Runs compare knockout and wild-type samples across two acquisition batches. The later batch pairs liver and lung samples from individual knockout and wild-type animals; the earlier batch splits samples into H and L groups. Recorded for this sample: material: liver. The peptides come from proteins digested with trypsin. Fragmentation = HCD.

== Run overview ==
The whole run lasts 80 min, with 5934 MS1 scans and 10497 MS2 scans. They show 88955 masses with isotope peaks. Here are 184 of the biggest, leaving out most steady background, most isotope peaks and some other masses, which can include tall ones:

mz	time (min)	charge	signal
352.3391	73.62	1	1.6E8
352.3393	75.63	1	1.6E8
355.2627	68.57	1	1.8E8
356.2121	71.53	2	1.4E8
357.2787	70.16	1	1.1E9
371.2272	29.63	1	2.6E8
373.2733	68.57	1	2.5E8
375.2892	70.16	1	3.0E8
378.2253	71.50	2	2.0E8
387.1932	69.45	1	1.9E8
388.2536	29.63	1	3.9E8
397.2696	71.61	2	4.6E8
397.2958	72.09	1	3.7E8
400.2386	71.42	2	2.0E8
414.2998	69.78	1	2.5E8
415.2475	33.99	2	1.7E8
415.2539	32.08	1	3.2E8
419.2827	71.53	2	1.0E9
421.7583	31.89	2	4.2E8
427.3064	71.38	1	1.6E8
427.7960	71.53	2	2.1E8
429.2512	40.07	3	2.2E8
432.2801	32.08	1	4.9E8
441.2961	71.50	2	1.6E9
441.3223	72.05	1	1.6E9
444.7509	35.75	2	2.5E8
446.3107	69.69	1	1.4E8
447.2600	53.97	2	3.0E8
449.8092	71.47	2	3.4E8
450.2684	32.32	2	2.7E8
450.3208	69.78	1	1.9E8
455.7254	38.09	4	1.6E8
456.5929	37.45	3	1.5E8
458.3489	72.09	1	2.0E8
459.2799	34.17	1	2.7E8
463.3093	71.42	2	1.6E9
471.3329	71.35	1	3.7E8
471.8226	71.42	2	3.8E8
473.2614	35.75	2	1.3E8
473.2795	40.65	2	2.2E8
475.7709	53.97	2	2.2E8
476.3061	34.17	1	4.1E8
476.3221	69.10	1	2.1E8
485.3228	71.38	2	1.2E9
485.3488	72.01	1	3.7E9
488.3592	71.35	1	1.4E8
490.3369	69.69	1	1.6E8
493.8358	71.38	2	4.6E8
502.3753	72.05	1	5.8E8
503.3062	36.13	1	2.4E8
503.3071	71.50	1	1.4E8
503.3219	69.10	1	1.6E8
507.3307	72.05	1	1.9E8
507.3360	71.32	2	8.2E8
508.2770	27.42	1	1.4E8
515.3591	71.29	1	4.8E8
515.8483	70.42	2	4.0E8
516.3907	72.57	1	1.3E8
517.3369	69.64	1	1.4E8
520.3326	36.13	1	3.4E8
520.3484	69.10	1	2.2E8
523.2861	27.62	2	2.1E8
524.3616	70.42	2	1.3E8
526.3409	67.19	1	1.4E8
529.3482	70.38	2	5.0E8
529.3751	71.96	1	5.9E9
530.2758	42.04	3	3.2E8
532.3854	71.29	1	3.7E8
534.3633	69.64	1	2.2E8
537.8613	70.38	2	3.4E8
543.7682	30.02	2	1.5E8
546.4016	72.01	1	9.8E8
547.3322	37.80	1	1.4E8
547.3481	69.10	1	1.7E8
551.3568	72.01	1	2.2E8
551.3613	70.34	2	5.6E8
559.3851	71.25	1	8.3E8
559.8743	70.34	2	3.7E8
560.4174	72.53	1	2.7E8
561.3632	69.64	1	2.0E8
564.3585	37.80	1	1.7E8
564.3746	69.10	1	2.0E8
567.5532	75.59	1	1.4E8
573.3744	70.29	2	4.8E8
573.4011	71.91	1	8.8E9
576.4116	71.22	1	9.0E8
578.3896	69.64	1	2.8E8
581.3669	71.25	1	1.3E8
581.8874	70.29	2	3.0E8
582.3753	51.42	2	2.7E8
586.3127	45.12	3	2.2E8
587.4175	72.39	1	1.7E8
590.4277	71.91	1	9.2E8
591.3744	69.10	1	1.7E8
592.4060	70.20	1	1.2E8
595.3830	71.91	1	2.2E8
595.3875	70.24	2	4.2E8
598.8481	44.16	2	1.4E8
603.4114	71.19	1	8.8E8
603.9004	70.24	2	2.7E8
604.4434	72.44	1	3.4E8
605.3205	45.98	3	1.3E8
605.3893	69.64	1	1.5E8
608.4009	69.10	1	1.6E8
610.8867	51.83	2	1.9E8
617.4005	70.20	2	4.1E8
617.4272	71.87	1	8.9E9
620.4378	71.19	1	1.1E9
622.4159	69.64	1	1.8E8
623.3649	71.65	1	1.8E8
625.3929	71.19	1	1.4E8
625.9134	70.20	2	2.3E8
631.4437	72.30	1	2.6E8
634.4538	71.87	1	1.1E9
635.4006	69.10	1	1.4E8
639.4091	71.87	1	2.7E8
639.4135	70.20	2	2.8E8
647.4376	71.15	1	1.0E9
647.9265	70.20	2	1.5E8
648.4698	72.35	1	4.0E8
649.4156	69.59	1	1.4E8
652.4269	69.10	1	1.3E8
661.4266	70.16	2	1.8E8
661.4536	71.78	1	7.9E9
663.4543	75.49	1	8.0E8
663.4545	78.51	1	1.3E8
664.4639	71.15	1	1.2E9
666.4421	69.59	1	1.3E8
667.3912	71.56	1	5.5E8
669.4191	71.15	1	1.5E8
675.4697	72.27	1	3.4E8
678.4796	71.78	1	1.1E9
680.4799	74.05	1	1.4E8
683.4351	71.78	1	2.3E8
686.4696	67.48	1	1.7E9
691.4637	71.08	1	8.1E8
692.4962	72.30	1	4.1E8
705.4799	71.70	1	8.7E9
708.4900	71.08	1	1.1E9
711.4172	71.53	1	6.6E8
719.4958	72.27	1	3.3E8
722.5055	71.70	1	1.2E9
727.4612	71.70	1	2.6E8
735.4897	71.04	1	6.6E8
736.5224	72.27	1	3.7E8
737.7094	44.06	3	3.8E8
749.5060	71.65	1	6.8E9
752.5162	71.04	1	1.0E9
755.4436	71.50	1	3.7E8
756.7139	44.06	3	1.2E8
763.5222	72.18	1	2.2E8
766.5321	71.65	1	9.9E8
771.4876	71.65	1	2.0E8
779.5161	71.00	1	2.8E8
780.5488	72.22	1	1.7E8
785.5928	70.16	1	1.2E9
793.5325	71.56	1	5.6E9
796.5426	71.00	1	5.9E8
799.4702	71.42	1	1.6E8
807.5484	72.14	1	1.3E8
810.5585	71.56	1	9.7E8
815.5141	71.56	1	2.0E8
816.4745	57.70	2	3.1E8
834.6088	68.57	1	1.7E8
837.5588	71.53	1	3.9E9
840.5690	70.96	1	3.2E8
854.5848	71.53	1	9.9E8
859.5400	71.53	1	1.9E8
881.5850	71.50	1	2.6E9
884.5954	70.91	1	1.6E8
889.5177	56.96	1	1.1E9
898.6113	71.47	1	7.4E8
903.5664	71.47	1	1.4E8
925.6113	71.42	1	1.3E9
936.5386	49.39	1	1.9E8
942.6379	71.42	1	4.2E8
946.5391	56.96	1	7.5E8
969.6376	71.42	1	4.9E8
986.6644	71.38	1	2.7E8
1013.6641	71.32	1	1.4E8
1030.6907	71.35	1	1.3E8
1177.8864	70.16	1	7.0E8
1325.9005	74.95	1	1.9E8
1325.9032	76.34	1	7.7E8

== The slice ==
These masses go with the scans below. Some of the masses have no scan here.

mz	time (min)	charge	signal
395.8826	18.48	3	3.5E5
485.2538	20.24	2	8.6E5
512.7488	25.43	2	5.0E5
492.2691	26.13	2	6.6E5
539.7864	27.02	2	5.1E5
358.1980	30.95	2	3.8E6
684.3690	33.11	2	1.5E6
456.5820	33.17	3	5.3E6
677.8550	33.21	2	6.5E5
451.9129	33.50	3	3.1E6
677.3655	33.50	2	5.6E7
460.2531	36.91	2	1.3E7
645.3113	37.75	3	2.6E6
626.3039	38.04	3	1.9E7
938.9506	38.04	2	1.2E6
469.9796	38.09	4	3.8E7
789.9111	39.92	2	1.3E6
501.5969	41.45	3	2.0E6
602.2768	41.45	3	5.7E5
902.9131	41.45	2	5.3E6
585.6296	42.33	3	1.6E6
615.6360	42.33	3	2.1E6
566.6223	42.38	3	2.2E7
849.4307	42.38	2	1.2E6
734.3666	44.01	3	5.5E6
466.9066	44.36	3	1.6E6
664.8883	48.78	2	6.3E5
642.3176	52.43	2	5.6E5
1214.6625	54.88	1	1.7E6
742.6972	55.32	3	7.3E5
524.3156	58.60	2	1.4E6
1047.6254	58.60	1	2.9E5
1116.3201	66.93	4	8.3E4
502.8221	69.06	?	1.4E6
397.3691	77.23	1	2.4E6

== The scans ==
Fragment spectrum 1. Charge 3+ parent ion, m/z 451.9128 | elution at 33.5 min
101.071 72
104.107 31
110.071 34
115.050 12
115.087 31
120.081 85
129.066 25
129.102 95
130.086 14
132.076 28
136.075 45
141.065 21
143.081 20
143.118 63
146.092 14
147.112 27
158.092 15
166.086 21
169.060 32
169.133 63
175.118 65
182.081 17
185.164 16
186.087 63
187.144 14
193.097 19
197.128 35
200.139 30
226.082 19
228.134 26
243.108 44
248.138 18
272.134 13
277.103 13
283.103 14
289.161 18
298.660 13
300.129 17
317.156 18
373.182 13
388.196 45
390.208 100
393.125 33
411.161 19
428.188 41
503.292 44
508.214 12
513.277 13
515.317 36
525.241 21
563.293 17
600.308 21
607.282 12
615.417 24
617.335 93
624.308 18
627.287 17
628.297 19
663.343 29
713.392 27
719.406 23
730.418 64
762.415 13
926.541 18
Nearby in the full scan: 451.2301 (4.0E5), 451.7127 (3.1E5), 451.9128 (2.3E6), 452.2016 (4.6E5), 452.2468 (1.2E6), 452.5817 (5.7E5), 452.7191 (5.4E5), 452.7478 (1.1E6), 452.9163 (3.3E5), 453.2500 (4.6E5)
Rank 1: GQNQPVLNITNR - secure, 99%
Identified fragments: 390.21 is y3, 617.34 is y5, 101.07 is immonium Q, 175.12 is y1, 730.42 is y6, 186.09 is b2, 503.29 is y4, 428.19 is b4, 169.06 is b2-NH3, 713.39 is y6-NH3, 600.31 is y5-NH3, 525.24 is b5, 411.16 is b4-NH3, 289.16 is y2, 926.54 is y8, 624.31 is b6, 300.13 is b3, 158.09 is a2, 283.10 is b3-NH3, 373.18 is y3-NH3, 272.13 is a3, 607.28 is b6-NH3, 508.21 is b5-NH3

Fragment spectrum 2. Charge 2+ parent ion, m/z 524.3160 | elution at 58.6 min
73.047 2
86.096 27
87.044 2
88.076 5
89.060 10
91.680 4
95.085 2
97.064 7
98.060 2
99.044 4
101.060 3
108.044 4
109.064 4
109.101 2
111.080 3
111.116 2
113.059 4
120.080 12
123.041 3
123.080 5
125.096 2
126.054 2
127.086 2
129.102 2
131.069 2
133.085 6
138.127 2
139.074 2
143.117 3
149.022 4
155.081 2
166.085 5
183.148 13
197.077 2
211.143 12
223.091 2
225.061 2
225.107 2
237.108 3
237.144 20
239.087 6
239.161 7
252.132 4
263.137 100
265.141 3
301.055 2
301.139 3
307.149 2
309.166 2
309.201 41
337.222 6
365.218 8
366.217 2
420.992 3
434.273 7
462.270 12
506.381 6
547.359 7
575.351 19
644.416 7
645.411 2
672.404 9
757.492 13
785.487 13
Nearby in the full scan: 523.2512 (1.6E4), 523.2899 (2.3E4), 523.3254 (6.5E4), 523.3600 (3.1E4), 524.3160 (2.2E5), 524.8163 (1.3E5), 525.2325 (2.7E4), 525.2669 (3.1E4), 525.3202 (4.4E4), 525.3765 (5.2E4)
Rank 1: LPPGPIPLPF - secure, 99%
Identified fragments: 263.14 is y2, 86.10 is immonium L/I, 575.35 is b6, 183.15 is a2, 757.49 is a8, 785.49 is b8, 462.27 is b5, 211.14 is b2, 120.08 is immonium F, 672.40 is b7, 365.22 is b4, 547.36 is a6, 434.27 is a5, 337.22 is a4, 166.09 is y1, 252.13 is int PPG, 127.09 is int PG-CO, 155.08 is int PG

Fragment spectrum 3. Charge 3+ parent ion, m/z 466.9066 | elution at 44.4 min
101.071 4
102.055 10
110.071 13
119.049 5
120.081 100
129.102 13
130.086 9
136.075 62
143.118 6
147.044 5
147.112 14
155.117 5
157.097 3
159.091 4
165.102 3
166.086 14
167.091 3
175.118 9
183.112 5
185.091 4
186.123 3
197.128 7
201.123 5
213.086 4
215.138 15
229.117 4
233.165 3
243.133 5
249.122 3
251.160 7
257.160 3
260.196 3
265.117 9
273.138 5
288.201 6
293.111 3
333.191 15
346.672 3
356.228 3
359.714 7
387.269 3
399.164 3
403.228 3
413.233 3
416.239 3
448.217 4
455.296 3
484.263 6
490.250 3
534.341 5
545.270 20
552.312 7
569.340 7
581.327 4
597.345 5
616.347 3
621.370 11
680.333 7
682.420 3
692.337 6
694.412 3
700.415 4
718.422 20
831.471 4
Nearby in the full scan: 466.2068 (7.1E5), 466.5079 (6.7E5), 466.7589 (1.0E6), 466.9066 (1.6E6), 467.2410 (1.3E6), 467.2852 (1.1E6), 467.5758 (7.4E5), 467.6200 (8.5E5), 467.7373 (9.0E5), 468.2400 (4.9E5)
Rank 1: YEFQHLSSFIK - probable, 85%; alternatively anything else - outside chance, 15%
Identified fragments: 120.08 is immonium F, 136.08 is immonium Y, 147.11 is y1, 129.10 is y1-H2O, 110.07 is immonium H, 102.06 is immonium E, 265.12 is a2, 130.09 is y1-NH3, 201.12 is int LS, 183.11 is int LS-H2O, 101.07 is immonium Q, 831.47 is y7, 581.33 is y5, 694.41 is y6, 260.20 is y2, 416.24 is y7++, 293.11 is b2

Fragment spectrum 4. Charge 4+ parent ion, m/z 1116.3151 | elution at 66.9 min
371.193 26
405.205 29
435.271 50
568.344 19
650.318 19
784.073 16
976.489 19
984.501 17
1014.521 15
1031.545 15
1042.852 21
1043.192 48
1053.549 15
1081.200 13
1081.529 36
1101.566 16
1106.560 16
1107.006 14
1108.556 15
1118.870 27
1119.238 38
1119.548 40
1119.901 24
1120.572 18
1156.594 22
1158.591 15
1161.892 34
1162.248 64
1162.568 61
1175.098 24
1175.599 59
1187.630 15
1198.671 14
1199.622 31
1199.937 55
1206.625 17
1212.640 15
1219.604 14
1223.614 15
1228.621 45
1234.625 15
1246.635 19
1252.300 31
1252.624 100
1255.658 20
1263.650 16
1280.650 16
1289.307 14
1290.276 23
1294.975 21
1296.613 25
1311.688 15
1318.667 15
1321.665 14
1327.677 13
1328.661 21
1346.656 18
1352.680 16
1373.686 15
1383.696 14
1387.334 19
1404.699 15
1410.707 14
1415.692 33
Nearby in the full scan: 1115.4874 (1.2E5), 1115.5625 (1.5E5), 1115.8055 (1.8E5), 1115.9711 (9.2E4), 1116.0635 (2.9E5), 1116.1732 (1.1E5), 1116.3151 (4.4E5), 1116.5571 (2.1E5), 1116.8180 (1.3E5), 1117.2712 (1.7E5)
Rank 1: TLSSSTQASIEIDSLYEGIDFYTSITRARFEELNADLFR picked at isotope +3 - favoured, 65%; alternatively anything else - outside chance, 35%
Identified fragments: 1252.62 is y32+++ isotope, 1175.60 is y19++ isotope, 435.27 is y3, 1043.19 is y26+++ isotope, 1228.62 is y31+++, 1081.53 is y27+++ isotope, 1161.89 is y29+++, 1415.69 is y37+++, 1252.30 is y32+++, 1199.62 is y30+++, 371.19 is b4-H2O, 1175.10 is y19++, 1328.66 is y34+++, 1294.98 is y33+++, 1042.85 is y26+++, 976.49 is b10, 1106.56 is y9, 1101.57 is y18++, 1280.65 is y21-NH3++, 1223.61 is y20-H2O++, 1373.69 is y23-NH3++, 1081.20 is y27+++

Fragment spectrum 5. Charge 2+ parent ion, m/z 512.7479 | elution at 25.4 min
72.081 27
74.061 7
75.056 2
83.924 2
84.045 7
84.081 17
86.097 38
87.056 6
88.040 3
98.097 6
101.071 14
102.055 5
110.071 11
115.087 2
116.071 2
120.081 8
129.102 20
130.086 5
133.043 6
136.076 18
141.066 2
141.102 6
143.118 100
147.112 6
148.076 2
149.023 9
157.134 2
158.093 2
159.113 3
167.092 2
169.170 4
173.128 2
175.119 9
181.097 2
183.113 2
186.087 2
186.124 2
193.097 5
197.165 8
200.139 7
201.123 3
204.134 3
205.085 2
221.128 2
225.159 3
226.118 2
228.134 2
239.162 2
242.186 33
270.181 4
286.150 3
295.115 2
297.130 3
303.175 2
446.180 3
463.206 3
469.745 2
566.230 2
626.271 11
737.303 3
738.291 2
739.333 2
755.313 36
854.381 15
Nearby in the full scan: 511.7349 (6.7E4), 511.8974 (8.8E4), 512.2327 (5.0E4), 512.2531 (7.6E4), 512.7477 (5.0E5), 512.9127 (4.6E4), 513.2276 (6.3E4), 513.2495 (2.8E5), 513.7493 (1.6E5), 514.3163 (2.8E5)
Rank 1: (cam)-LVEYC(cam)QR - probable, 85%; alternatively anything else - outside chance, 15%
Identified fragments: 143.12 is a1, 86.10 is immonium L/I, 755.31 is y5, 242.19 is a2, 72.08 is immonium V, 136.08 is immonium Y, 854.38 is y6, 101.07 is immonium Q, 626.27 is y4, 175.12 is y1, 84.05 is immonium E-H2O, 133.04 is immonium C(cam), 102.06 is immonium E, 270.18 is b2, 463.21 is y3, 737.30 is y5-H2O, 446.18 is y3-NH3, 286.15 is y2-NH3, 158.09 is y1-NH3, 738.29 is y5-NH3, 303.18 is y2

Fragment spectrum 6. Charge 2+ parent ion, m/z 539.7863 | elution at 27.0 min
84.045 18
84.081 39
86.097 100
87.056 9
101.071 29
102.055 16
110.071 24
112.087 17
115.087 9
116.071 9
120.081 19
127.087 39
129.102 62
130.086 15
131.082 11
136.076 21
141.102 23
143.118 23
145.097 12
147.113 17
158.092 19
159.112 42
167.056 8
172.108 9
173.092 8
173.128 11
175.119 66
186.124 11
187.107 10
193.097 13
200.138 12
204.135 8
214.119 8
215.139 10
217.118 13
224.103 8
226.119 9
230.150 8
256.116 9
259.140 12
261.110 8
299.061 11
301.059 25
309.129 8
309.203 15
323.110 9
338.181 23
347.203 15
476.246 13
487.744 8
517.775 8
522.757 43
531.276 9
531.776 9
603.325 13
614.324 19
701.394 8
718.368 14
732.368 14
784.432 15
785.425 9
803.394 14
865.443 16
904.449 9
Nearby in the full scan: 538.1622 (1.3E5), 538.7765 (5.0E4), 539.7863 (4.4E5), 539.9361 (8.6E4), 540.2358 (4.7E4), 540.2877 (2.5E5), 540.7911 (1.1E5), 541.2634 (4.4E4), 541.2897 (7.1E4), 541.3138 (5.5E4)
Rank 1: (cam)-RFLEEATR - favoured, 80%; alternatively anything else - outside chance, 20%
Identified fragments: 86.10 is immonium L/I, 175.12 is y1, 158.09 is y1-NH3, 120.08 is immonium F, 84.05 is immonium E-H2O, 112.09 is immonium R-NH3, 865.44 is y7, 102.06 is immonium E, 347.20 is y3, 732.37 is b5, 803.39 is b6, 718.37 is y6, 476.25 is y4, 603.33 is b4, 259.14 is y2-NH3, 531.78 is parent-NH3++ isotope, 904.45 is b7, 531.28 is parent-NH3++

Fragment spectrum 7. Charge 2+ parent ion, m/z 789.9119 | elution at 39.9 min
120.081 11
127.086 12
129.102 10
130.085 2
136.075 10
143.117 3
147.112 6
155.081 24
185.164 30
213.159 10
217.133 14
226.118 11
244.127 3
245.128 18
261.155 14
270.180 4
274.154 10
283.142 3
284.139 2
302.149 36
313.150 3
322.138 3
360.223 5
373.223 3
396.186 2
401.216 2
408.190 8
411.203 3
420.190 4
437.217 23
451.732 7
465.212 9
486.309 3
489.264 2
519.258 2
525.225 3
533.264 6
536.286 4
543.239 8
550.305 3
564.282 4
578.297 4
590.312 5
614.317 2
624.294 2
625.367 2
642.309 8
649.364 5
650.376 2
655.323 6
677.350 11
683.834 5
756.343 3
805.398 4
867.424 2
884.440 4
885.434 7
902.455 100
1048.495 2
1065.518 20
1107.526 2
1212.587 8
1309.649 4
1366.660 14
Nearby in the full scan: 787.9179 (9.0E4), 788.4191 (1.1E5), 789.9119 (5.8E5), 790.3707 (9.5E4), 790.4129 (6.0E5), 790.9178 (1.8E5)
Rank 1: LVGPFYPQSTEVNK - secure, 99%
Identified fragments: 902.46 is y8, 302.15 is int GPF, 185.16 is a2, 155.08 is int GP, 1065.52 is y9, 245.13 is int PF, 217.13 is int PF-CO, 261.16 is y2, 1366.66 is y12, 127.09 is int GP-CO, 226.12 is int PQ, 677.35 is y6, 120.08 is immonium F, 136.08 is immonium Y, 213.16 is b2, 129.10 is y1-H2O, 465.21 is int GPFY, 543.24 is int PQSTE, 642.31 is int PQSTEV, 1212.59 is y10, 408.19 is int PFY, 451.73 is y8++, 655.32 is y11++, 533.26 is y9++, 147.11 is y1, 360.22 is y3, 590.31 is y5, 683.83 is y12++, 805.40 is y7, 270.18 is b3, 884.44 is y8-H2O, 1309.65 is y11, 313.15 is int PQS, 244.13 is y2-NH3, 489.26 is y4, 130.09 is y1-NH3, 1048.50 is y9-NH3, 401.22 is int VGPF

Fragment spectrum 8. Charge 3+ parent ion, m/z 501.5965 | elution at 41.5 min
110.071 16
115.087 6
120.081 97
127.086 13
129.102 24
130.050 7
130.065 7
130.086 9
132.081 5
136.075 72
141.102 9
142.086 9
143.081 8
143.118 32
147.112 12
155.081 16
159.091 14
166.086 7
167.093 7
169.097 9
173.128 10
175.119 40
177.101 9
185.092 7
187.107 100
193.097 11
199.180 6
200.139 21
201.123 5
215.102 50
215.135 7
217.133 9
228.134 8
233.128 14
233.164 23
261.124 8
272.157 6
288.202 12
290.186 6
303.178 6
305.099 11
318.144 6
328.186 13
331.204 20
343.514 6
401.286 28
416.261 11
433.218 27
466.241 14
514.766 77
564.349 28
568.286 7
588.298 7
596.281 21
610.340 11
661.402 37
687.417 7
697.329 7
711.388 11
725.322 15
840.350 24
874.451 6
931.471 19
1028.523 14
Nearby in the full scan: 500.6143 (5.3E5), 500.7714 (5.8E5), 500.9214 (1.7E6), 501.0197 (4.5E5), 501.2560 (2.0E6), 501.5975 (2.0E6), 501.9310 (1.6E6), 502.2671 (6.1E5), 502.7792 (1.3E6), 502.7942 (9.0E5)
Rank 1: DVLFPGYTH(cam)LQR - probable, 90%
Identified fragments: 187.11 is a2, 120.08 is immonium F, 514.77 is y8++, 136.08 is immonium Y, 215.10 is b2, 175.12 is y1, 931.47 is y7, 110.07 is immonium H, 155.08 is int PG, 466.24 is y7++, 1028.52 is y8, 127.09 is int PG-CO, 328.19 is b3, 610.34 is y4, 711.39 is y5, 416.26 is y3, 588.30 is y9++, 303.18 is y2, 874.45 is y6, 318.14 is int PGY

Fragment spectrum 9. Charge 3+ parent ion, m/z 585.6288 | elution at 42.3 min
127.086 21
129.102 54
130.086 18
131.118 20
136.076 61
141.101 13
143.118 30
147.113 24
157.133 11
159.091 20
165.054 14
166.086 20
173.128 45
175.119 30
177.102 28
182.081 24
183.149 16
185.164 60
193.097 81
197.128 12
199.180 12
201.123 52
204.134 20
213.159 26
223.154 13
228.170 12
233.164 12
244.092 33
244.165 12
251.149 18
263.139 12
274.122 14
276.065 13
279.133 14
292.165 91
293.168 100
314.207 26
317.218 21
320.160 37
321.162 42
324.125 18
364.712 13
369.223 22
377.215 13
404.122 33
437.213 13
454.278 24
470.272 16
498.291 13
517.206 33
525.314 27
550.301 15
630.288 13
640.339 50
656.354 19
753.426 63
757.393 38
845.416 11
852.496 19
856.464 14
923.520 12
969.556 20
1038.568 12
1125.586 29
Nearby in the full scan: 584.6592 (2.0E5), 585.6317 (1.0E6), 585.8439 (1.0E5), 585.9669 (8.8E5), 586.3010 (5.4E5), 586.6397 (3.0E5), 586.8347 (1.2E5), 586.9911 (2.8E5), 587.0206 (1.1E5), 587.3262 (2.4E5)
Rank 1: IC(cam)DQISDAVLDAH(cam)LK - uncertain, 55%; alternatively anything else - uncertain, 45%
Identified fragments: 753.43 is y6, 129.10 is y1-H2O, 640.34 is y5, 404.12 is int C(cam)DQ, 517.21 is b4, 1125.59 is y10, 525.31 is y4, 147.11 is y1, 454.28 is y3, 852.50 is y7, 130.09 is y1-NH3, 274.12 is b2, 377.22 is y6++, 630.29 is b5, 923.52 is y8, 1038.57 is y9

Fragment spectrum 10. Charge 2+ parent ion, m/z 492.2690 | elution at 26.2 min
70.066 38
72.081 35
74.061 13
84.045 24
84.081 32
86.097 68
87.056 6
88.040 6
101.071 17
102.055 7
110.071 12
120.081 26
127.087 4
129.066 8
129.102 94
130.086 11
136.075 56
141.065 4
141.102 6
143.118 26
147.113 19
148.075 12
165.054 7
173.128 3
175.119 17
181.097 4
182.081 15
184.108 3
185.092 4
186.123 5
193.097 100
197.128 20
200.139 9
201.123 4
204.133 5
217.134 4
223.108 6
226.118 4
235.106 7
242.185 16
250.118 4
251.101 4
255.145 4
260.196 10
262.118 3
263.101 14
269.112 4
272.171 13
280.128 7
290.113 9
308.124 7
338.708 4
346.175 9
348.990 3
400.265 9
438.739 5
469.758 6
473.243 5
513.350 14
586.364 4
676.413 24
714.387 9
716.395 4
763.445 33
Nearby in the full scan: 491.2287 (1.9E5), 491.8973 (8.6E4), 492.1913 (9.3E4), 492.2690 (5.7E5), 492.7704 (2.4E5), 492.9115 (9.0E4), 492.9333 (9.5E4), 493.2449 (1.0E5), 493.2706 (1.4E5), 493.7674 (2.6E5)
Rank 1: (cam)-YSYLKPR - probable, 85%; alternatively anything else - outside chance, 15%
Identified fragments: 193.10 is a1, 86.10 is immonium L/I, 136.08 is immonium Y, 70.07 is immonium P, 763.45 is y6, 84.08 is immonium K-NH3, 676.41 is y5, 175.12 is y1, 242.19 is int LK, 513.35 is y4, 272.17 is y2, 400.27 is y3, 290.11 is b2-H2O, 280.13 is a2, 308.12 is b2, 223.11 is int SY-CO, 255.15 is y2-NH3, 251.10 is int SY, 338.71 is y5++

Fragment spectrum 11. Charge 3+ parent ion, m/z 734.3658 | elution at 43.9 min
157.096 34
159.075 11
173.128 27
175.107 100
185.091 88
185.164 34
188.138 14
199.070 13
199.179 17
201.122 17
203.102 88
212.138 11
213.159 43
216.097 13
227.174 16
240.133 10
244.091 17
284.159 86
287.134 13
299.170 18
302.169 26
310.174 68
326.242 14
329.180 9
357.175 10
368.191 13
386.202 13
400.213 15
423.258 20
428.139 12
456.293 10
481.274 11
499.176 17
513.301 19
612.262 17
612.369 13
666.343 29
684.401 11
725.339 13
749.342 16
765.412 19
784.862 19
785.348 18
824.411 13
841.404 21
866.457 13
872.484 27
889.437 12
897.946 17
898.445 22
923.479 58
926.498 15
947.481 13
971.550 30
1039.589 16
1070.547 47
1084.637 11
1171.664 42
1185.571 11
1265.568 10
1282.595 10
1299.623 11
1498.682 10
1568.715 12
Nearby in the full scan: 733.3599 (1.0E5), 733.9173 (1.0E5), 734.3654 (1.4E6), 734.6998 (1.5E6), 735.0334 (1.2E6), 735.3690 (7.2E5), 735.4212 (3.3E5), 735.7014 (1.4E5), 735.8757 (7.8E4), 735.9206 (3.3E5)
Rank 1: unidentified

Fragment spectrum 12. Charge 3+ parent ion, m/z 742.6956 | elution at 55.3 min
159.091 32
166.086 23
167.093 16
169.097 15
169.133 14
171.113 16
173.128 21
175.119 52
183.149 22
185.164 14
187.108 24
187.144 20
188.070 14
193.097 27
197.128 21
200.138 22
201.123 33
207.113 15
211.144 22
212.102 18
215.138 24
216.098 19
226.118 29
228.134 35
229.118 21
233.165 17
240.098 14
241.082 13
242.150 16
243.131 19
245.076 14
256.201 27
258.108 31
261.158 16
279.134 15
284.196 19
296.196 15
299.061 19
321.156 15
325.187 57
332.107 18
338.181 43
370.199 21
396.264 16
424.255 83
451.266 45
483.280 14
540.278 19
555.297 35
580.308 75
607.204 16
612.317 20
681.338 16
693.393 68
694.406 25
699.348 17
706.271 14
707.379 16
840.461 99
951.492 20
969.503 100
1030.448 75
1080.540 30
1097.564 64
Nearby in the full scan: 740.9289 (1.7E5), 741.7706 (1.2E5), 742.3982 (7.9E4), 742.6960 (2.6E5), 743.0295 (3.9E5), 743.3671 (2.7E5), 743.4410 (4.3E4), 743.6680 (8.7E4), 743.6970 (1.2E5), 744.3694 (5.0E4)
Rank 1: (cam)-APVVMGSSEDVQEFLEIYR - favoured, 75%; alternatively anything else - outside chance, 25%
Identified fragments: 969.50 is y7, 840.46 is y6, 424.26 is b4, 1030.45 is b10, 580.31 is y4, 693.39 is y5, 1097.56 is y8, 325.19 is b3, 175.12 is y1, 451.27 is y3, 338.18 is y2, 555.30 is b5, 228.13 is int VQ, 258.11 is int QE, 1080.54 is y8-NH3, 226.12 is b2, 200.14 is int VQ-CO, 197.13 is int PV, 612.32 is b6, 951.49 is y7-H2O, 540.28 is y8-H2O++, 332.11 is int SED, 233.17 is int FL-CO, 699.35 is b7, 261.16 is int FL, 681.34 is b7-H2O, 296.20 is int PVV, 321.16 is y2-NH3, 240.10 is int QE-H2O, 245.08 is int ED, 169.13 is int PV-CO

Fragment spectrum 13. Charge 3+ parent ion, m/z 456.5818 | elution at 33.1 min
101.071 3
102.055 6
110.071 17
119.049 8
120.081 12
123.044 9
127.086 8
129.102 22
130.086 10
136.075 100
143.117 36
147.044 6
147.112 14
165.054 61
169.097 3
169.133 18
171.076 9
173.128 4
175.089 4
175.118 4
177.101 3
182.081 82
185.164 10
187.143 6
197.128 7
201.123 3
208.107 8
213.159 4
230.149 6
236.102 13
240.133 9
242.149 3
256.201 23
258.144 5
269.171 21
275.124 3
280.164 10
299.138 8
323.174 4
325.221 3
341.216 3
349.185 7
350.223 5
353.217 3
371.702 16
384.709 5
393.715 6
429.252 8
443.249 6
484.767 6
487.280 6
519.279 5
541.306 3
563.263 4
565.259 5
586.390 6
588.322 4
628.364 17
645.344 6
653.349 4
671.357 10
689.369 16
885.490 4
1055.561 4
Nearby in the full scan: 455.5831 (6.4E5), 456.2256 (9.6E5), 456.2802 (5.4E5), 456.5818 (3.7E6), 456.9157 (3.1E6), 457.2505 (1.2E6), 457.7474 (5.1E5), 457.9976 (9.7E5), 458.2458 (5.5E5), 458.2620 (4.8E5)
Rank 1: VIHHTTPVTSLY - secure, 99%
Identified fragments: 136.08 is immonium Y, 182.08 is y1, 110.07 is immonium H, 689.37 is b6, 185.16 is a2, 671.36 is b6-H2O, 487.28 is b4, 484.77 is b9-H2O++, 443.25 is b8++, 393.72 is b7++, 384.71 is b7-H2O++, 885.49 is b8, 1055.56 is b10-H2O, 213.16 is b2, 588.32 is b5

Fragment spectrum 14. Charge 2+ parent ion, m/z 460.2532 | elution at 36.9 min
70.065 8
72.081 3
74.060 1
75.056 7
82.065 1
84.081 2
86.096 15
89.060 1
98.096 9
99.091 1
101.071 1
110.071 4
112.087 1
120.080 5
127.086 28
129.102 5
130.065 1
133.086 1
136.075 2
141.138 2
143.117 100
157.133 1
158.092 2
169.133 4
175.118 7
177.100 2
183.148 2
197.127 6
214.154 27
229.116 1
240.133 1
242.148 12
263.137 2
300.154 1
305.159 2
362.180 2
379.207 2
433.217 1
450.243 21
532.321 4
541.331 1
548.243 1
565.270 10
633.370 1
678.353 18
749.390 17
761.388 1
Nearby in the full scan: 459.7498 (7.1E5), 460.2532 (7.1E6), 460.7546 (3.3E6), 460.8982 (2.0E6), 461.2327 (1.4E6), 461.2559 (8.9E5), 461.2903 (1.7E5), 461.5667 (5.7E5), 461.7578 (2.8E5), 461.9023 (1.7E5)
Rank 1: (cam)-IAIDAGFR - probable, 90%
Identified fragments: 143.12 is a1, 214.15 is a2, 450.24 is y4, 678.35 is y6, 749.39 is y7, 86.10 is immonium L/I, 242.15 is b2, 565.27 is y5, 175.12 is y1, 120.08 is immonium F, 158.09 is y1-NH3, 305.16 is y2-NH3, 362.18 is y3-NH3, 379.21 is y3, 433.22 is y4-NH3, 300.15 is int AID, 112.09 is immonium R-NH3, 548.24 is y5-NH3, 229.12 is int ID

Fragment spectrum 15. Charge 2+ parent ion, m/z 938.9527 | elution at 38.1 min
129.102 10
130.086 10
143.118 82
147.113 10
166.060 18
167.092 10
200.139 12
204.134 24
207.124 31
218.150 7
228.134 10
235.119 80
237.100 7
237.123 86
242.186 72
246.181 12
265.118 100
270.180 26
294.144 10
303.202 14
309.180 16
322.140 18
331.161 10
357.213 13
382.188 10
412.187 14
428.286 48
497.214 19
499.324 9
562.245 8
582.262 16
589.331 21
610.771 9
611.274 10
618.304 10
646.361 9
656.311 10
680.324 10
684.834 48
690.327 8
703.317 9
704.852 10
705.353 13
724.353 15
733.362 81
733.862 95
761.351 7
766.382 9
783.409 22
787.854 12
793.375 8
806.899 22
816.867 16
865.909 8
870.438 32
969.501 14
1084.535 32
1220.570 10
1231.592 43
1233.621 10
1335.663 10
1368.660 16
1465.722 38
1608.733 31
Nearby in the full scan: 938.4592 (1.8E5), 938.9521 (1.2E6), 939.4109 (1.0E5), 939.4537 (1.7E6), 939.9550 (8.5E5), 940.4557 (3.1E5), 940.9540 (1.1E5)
Rank 1: TYFPHFDVSHGSAQVKG - secure, 99%
Identified fragments: 265.12 is b2, 733.86 is y14++ isotope, 237.12 is a2, 733.36 is y14++, 235.12 is int PH, 684.83 is y13++, 1231.59 is y12, 1465.72 is y14, 1084.54 is y11, 870.44 is y9, 207.12 is int PH-CO, 204.13 is y2, 783.41 is y8, 806.90 is y15++, 589.33 is y6, 497.21 is int PHFD, 1368.66 is y13, 724.35 is y14-H2O++, 303.20 is y3, 412.19 is b3, 969.50 is y10, 200.14 is int QV-CO, 787.85 is b14++, 382.19 is int FPH, 228.13 is int QV, 766.38 is y8-NH3, 793.38 is b6

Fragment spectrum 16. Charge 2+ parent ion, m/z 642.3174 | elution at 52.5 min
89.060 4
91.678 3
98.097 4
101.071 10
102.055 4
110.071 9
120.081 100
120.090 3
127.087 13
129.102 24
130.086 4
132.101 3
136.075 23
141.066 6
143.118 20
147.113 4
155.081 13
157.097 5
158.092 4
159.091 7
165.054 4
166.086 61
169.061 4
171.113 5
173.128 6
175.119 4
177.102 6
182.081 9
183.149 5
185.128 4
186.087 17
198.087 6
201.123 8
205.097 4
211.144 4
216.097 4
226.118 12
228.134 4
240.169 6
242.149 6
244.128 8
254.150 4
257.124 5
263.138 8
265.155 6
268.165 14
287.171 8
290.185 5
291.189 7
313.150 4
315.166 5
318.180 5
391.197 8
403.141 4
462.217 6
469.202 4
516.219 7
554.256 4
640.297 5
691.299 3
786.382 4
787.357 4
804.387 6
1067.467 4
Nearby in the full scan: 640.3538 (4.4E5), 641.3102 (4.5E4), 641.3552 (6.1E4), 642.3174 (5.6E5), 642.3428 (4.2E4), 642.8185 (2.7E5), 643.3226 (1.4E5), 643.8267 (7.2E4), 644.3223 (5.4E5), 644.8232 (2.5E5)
Rank 1: ANATEFGLASGVF - secure, 99%
Identified fragments: 120.08 is immonium F, 166.09 is y1, 186.09 is b2, 226.12 is int SGV-H2O, 391.20 is y4-H2O, 244.13 is int SGV, 804.39 is b8, 242.15 is int GLA, 198.09 is int ASG-H2O, 265.16 is y2, 257.12 is b3, 315.17 is int ASGV, 318.18 is int FGL, 216.10 is int ASG, 787.36 is b8-NH3, 102.06 is immonium E, 169.06 is b2-NH3, 469.20 is b5-H2O, 158.09 is a2, 786.38 is b8-H2O, 691.30 is b7

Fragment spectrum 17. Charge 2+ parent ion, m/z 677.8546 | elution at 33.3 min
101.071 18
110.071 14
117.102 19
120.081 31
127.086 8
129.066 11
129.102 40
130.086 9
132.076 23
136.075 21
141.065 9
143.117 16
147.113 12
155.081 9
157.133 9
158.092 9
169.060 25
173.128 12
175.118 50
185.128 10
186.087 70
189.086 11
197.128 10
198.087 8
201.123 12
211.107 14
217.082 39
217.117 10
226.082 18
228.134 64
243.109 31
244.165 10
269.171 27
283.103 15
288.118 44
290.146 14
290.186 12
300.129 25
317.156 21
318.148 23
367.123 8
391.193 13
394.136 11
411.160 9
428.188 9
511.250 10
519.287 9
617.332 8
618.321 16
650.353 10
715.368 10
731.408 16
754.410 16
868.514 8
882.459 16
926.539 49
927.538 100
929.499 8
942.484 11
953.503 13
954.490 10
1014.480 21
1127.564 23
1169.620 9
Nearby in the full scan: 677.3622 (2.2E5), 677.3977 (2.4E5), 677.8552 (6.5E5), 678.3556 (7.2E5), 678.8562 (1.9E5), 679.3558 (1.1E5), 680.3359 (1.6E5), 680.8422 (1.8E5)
Against scan 1, this peptide measures about 0.98 Da heavier. Shared peaks include scan 1's b2, b3, b4 and y1. Shifted by that mass: that scan's y2 to 290.15, y3 to 391.19, y5 to 618.32, y6 to 731.41.
Rank 1: GQNQPVLNITN(deam)R - secure, 99%
Identified fragments: 186.09 is b2, 175.12 is y1, 300.13 is b3, 169.06 is b2-NH3, 101.07 is immonium Q, 731.41 is y6, 618.32 is y5, 283.10 is b3-NH3, 290.15 is y2, 391.19 is y3, 411.16 is b4-NH3, 428.19 is b4, 158.09 is a2, 519.29 is y9-H2O++, 1169.62 is y10

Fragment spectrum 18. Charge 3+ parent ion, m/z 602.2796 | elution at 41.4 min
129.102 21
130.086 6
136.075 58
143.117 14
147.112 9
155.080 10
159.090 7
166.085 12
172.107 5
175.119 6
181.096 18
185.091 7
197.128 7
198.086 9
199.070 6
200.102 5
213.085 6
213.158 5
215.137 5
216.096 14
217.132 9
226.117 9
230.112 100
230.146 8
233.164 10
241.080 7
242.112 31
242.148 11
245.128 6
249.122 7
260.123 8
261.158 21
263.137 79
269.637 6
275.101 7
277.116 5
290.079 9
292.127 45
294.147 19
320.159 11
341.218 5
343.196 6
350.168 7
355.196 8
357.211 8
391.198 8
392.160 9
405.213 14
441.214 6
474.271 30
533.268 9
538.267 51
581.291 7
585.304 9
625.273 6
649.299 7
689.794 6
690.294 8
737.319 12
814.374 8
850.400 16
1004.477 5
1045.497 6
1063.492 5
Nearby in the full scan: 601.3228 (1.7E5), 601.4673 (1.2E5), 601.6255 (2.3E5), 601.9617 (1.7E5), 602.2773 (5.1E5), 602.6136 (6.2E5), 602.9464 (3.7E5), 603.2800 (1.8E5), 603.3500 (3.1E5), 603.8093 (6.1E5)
Rank 1: YQLQSQENFEPFM(ox)K - secure, 99%
Identified fragments: 136.08 is immonium Y, 538.27 is y4, 292.13 is b2, 474.27 is y4-CH4SO, 129.10 is y1-H2O, 294.15 is y2, 405.21 is b3, 533.27 is b4, 392.16 is int PFM(ox), 147.11 is y1, 814.37 is y6, 649.30 is y5-H2O, 275.10 is b2-NH3, 441.21 is y3, 269.64 is y4++, 130.09 is y1-NH3

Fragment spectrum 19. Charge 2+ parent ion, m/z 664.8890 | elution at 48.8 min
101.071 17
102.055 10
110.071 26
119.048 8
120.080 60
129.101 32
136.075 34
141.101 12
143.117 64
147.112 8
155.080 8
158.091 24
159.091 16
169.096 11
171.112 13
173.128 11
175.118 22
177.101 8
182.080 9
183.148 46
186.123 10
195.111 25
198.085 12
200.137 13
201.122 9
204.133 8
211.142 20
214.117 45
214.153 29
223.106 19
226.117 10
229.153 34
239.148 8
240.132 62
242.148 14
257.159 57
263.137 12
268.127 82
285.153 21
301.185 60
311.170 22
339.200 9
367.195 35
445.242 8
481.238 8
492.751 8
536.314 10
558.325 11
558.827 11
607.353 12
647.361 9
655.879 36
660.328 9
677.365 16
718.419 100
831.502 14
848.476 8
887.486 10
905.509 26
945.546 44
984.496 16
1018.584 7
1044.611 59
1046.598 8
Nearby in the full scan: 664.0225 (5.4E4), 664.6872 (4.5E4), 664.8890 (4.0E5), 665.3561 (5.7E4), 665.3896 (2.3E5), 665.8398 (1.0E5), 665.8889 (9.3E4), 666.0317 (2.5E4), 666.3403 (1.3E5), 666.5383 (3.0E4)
Rank 1: VNPLGGAIALGHPL - favoured, 80%; alternatively anything else - outside chance, 20%
Identified fragments: 214.12 is b2, 945.55 is b11-H2O, 655.88 is parent-H2O++, 229.15 is y2, 905.51 is y10, 110.07 is immonium H, 311.17 is b3, 211.14 is y2-H2O, 607.35 is y6, 558.83 is y12++ isotope, 558.33 is y12++, 186.12 is a2, 536.31 is y5, 1018.58 is y11

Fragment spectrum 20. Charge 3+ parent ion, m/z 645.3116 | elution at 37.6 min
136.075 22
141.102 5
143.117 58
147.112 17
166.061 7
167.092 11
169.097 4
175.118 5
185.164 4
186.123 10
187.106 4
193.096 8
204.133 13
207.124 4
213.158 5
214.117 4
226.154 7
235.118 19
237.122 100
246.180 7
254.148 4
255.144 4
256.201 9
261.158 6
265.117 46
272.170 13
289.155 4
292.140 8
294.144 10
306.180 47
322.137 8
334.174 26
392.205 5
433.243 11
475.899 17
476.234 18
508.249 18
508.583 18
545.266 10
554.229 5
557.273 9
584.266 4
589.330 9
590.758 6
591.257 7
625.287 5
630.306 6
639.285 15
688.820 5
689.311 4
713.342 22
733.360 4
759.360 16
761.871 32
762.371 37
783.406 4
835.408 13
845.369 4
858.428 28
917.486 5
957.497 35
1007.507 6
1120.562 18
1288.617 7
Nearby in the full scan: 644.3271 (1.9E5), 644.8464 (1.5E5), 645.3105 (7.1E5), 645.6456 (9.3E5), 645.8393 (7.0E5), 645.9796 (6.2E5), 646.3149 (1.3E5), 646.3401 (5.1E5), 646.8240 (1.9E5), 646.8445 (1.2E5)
Rank 1: TYFPHFD(cam)VSHGSAQVKG - outside chance, 15%; alternatively TYFPH(cam)FDVSHGSAQVKG - outside chance, 10%; alternatively anything else - favoured, 75%
Identified fragments (best match): 237.12 is a2, 265.12 is b2, 762.37 is y14++ isotope, 761.87 is y14++, 136.08 is immonium Y, 713.34 is y13++, 508.58 is y14+++ isotope, 508.25 is y14+++, 204.13 is y2, 835.41 is y15++, 186.12 is y2-H2O, 589.33 is y6, 557.27 is y15+++, 1288.62 is y12, 392.21 is y8++, 554.23 is int PHFD(cam), 187.11 is y2-NH3, 783.41 is y8

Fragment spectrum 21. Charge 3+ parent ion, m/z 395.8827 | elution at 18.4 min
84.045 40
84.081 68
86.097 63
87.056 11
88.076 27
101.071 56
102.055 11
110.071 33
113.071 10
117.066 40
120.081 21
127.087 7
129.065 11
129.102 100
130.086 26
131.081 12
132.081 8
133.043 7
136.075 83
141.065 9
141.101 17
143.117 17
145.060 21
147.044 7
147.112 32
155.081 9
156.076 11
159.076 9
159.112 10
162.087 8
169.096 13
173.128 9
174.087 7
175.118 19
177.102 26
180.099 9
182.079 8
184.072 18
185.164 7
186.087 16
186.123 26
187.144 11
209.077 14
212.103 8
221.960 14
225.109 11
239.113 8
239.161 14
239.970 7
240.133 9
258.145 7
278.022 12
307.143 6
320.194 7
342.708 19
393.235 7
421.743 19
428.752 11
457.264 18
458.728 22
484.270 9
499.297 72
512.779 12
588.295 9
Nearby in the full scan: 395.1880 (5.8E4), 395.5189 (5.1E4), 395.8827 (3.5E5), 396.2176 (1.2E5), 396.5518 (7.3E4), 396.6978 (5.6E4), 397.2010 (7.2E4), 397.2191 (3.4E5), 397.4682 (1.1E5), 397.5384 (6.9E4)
Rank 1: (cam)-SGQASAKPNLR - uncertain, 45%; alternatively SGQASAK(cam)PNLR - uncertain, 40%
Identified fragments (best match): 499.30 is y4, 84.08 is immonium K-NH3, 86.10 is immonium L/I, 101.07 is immonium Q, 117.07 is a1, 84.05 is immonium Q-NH3, 145.06 is b1, 175.12 is y1, 184.07 is b2-H2O, 512.78 is y10-NH3++, 87.06 is immonium N, 428.75 is y8++, 484.27 is y9-NH3++, 174.09 is a2, 393.24 is y7++

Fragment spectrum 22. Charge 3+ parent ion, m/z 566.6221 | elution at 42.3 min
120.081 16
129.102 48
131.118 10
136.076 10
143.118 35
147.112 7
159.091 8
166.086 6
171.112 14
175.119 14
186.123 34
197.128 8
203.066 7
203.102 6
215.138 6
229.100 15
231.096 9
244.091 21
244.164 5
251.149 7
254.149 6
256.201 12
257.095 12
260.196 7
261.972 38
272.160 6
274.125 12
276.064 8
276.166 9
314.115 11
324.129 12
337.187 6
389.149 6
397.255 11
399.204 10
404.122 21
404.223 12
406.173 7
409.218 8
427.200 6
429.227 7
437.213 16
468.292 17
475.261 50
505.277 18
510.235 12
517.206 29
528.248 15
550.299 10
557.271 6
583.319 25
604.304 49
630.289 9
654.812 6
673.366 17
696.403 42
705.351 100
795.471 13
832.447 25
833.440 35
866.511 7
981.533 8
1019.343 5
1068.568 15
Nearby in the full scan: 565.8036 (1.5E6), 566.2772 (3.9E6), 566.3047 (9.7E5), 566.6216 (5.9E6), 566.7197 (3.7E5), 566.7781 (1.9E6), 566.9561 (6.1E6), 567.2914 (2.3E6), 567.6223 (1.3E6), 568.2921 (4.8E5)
Rank 1: IC(cam)DQISDAVLDAHLK - secure, 99%
Identified fragments: 129.10 is y1-H2O, 696.40 is y6, 517.21 is b4, 583.32 is y5, 468.29 is y4, 1068.57 is y10, 795.47 is y7, 274.13 is b2, 397.26 is y3, 630.29 is b5, 981.53 is y9, 866.51 is y8, 147.11 is y1, 260.20 is y2, 389.15 is b3

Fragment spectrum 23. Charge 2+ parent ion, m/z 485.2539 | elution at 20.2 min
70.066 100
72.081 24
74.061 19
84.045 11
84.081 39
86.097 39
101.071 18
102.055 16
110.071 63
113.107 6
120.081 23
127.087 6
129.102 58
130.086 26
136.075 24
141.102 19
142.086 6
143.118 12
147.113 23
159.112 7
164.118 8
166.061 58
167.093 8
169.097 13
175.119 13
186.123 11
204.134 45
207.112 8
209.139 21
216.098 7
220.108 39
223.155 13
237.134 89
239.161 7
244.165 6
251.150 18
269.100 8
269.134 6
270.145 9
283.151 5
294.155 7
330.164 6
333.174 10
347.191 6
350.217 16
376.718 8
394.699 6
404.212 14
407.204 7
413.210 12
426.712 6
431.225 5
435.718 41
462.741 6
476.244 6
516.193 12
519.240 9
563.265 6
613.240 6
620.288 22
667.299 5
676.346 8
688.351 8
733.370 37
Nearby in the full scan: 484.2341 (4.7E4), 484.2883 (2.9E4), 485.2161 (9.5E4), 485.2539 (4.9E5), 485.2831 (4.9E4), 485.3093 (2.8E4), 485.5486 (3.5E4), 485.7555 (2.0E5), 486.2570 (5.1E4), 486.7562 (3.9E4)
Rank 1: VHLTDAE(cam)K - favoured, 65%; alternatively VHLTD(cam)AEK - outside chance, 5%; alternatively anything else - outside chance, 30%
Identified fragments (best match): 237.13 is b2, 110.07 is immonium H, 129.10 is y1-H2O, 435.72 is y7++, 84.08 is immonium K-NH3, 86.10 is immonium L/I, 733.37 is y6, 130.09 is y1-NH3, 72.08 is immonium V, 147.11 is y1, 620.29 is y5, 209.14 is a2, 74.06 is immonium T, 350.22 is b3, 404.21 is y3, 333.17 is y2, 519.24 is y4, 426.71 is y7-H2O++, 476.24 is parent-H2O++, 330.16 is int LTD

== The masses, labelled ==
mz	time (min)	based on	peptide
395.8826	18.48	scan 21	(cam)-SGQASAKPNLR (site uncertain)
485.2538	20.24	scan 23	VHLTDAE(cam)K (uncertain)
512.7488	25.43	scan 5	(cam)-LVEYC(cam)QR
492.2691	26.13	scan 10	(cam)-YSYLKPR
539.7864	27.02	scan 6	(cam)-RFLEEATR (uncertain)
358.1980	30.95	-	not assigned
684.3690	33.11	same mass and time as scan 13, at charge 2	VIHHTTPVTSLY
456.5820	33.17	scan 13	VIHHTTPVTSLY
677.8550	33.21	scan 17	GQNQPVLNITN(deam)R
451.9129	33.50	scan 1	GQNQPVLNITNR
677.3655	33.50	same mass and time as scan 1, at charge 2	GQNQPVLNITNR
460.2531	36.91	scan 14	(cam)-IAIDAGFR
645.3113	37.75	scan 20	TYFPHFD(cam)VSHGSAQVKG (only a guess)
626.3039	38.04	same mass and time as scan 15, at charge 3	TYFPHFDVSHGSAQVKG
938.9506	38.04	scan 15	TYFPHFDVSHGSAQVKG
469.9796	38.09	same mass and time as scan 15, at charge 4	TYFPHFDVSHGSAQVKG
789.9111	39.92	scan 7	LVGPFYPQSTEVNK
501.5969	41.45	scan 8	DVLFPGYTH(cam)LQR
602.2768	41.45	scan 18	YQLQSQENFEPFM(ox)K
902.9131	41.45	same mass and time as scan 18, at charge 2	YQLQSQENFEPFM(ox)K
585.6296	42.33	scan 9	IC(cam)DQISDAVLDAH(cam)LK (uncertain)
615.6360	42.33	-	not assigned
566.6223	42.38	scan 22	IC(cam)DQISDAVLDAHLK
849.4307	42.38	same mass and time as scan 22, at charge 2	IC(cam)DQISDAVLDAHLK
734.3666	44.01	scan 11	not assigned
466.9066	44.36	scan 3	YEFQHLSSFIK
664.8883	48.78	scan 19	VNPLGGAIALGHPL (uncertain)
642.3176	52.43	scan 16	ANATEFGLASGVF
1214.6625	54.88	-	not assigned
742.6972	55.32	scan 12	(cam)-APVVMGSSEDVQEFLEIYR (uncertain)
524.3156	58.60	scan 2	LPPGPIPLPF
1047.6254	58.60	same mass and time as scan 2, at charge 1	LPPGPIPLPF
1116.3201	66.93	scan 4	TLSSSTQASIEIDSLYEGIDFYTSITRARFEELNADLFR picked at isotope +3 (uncertain)
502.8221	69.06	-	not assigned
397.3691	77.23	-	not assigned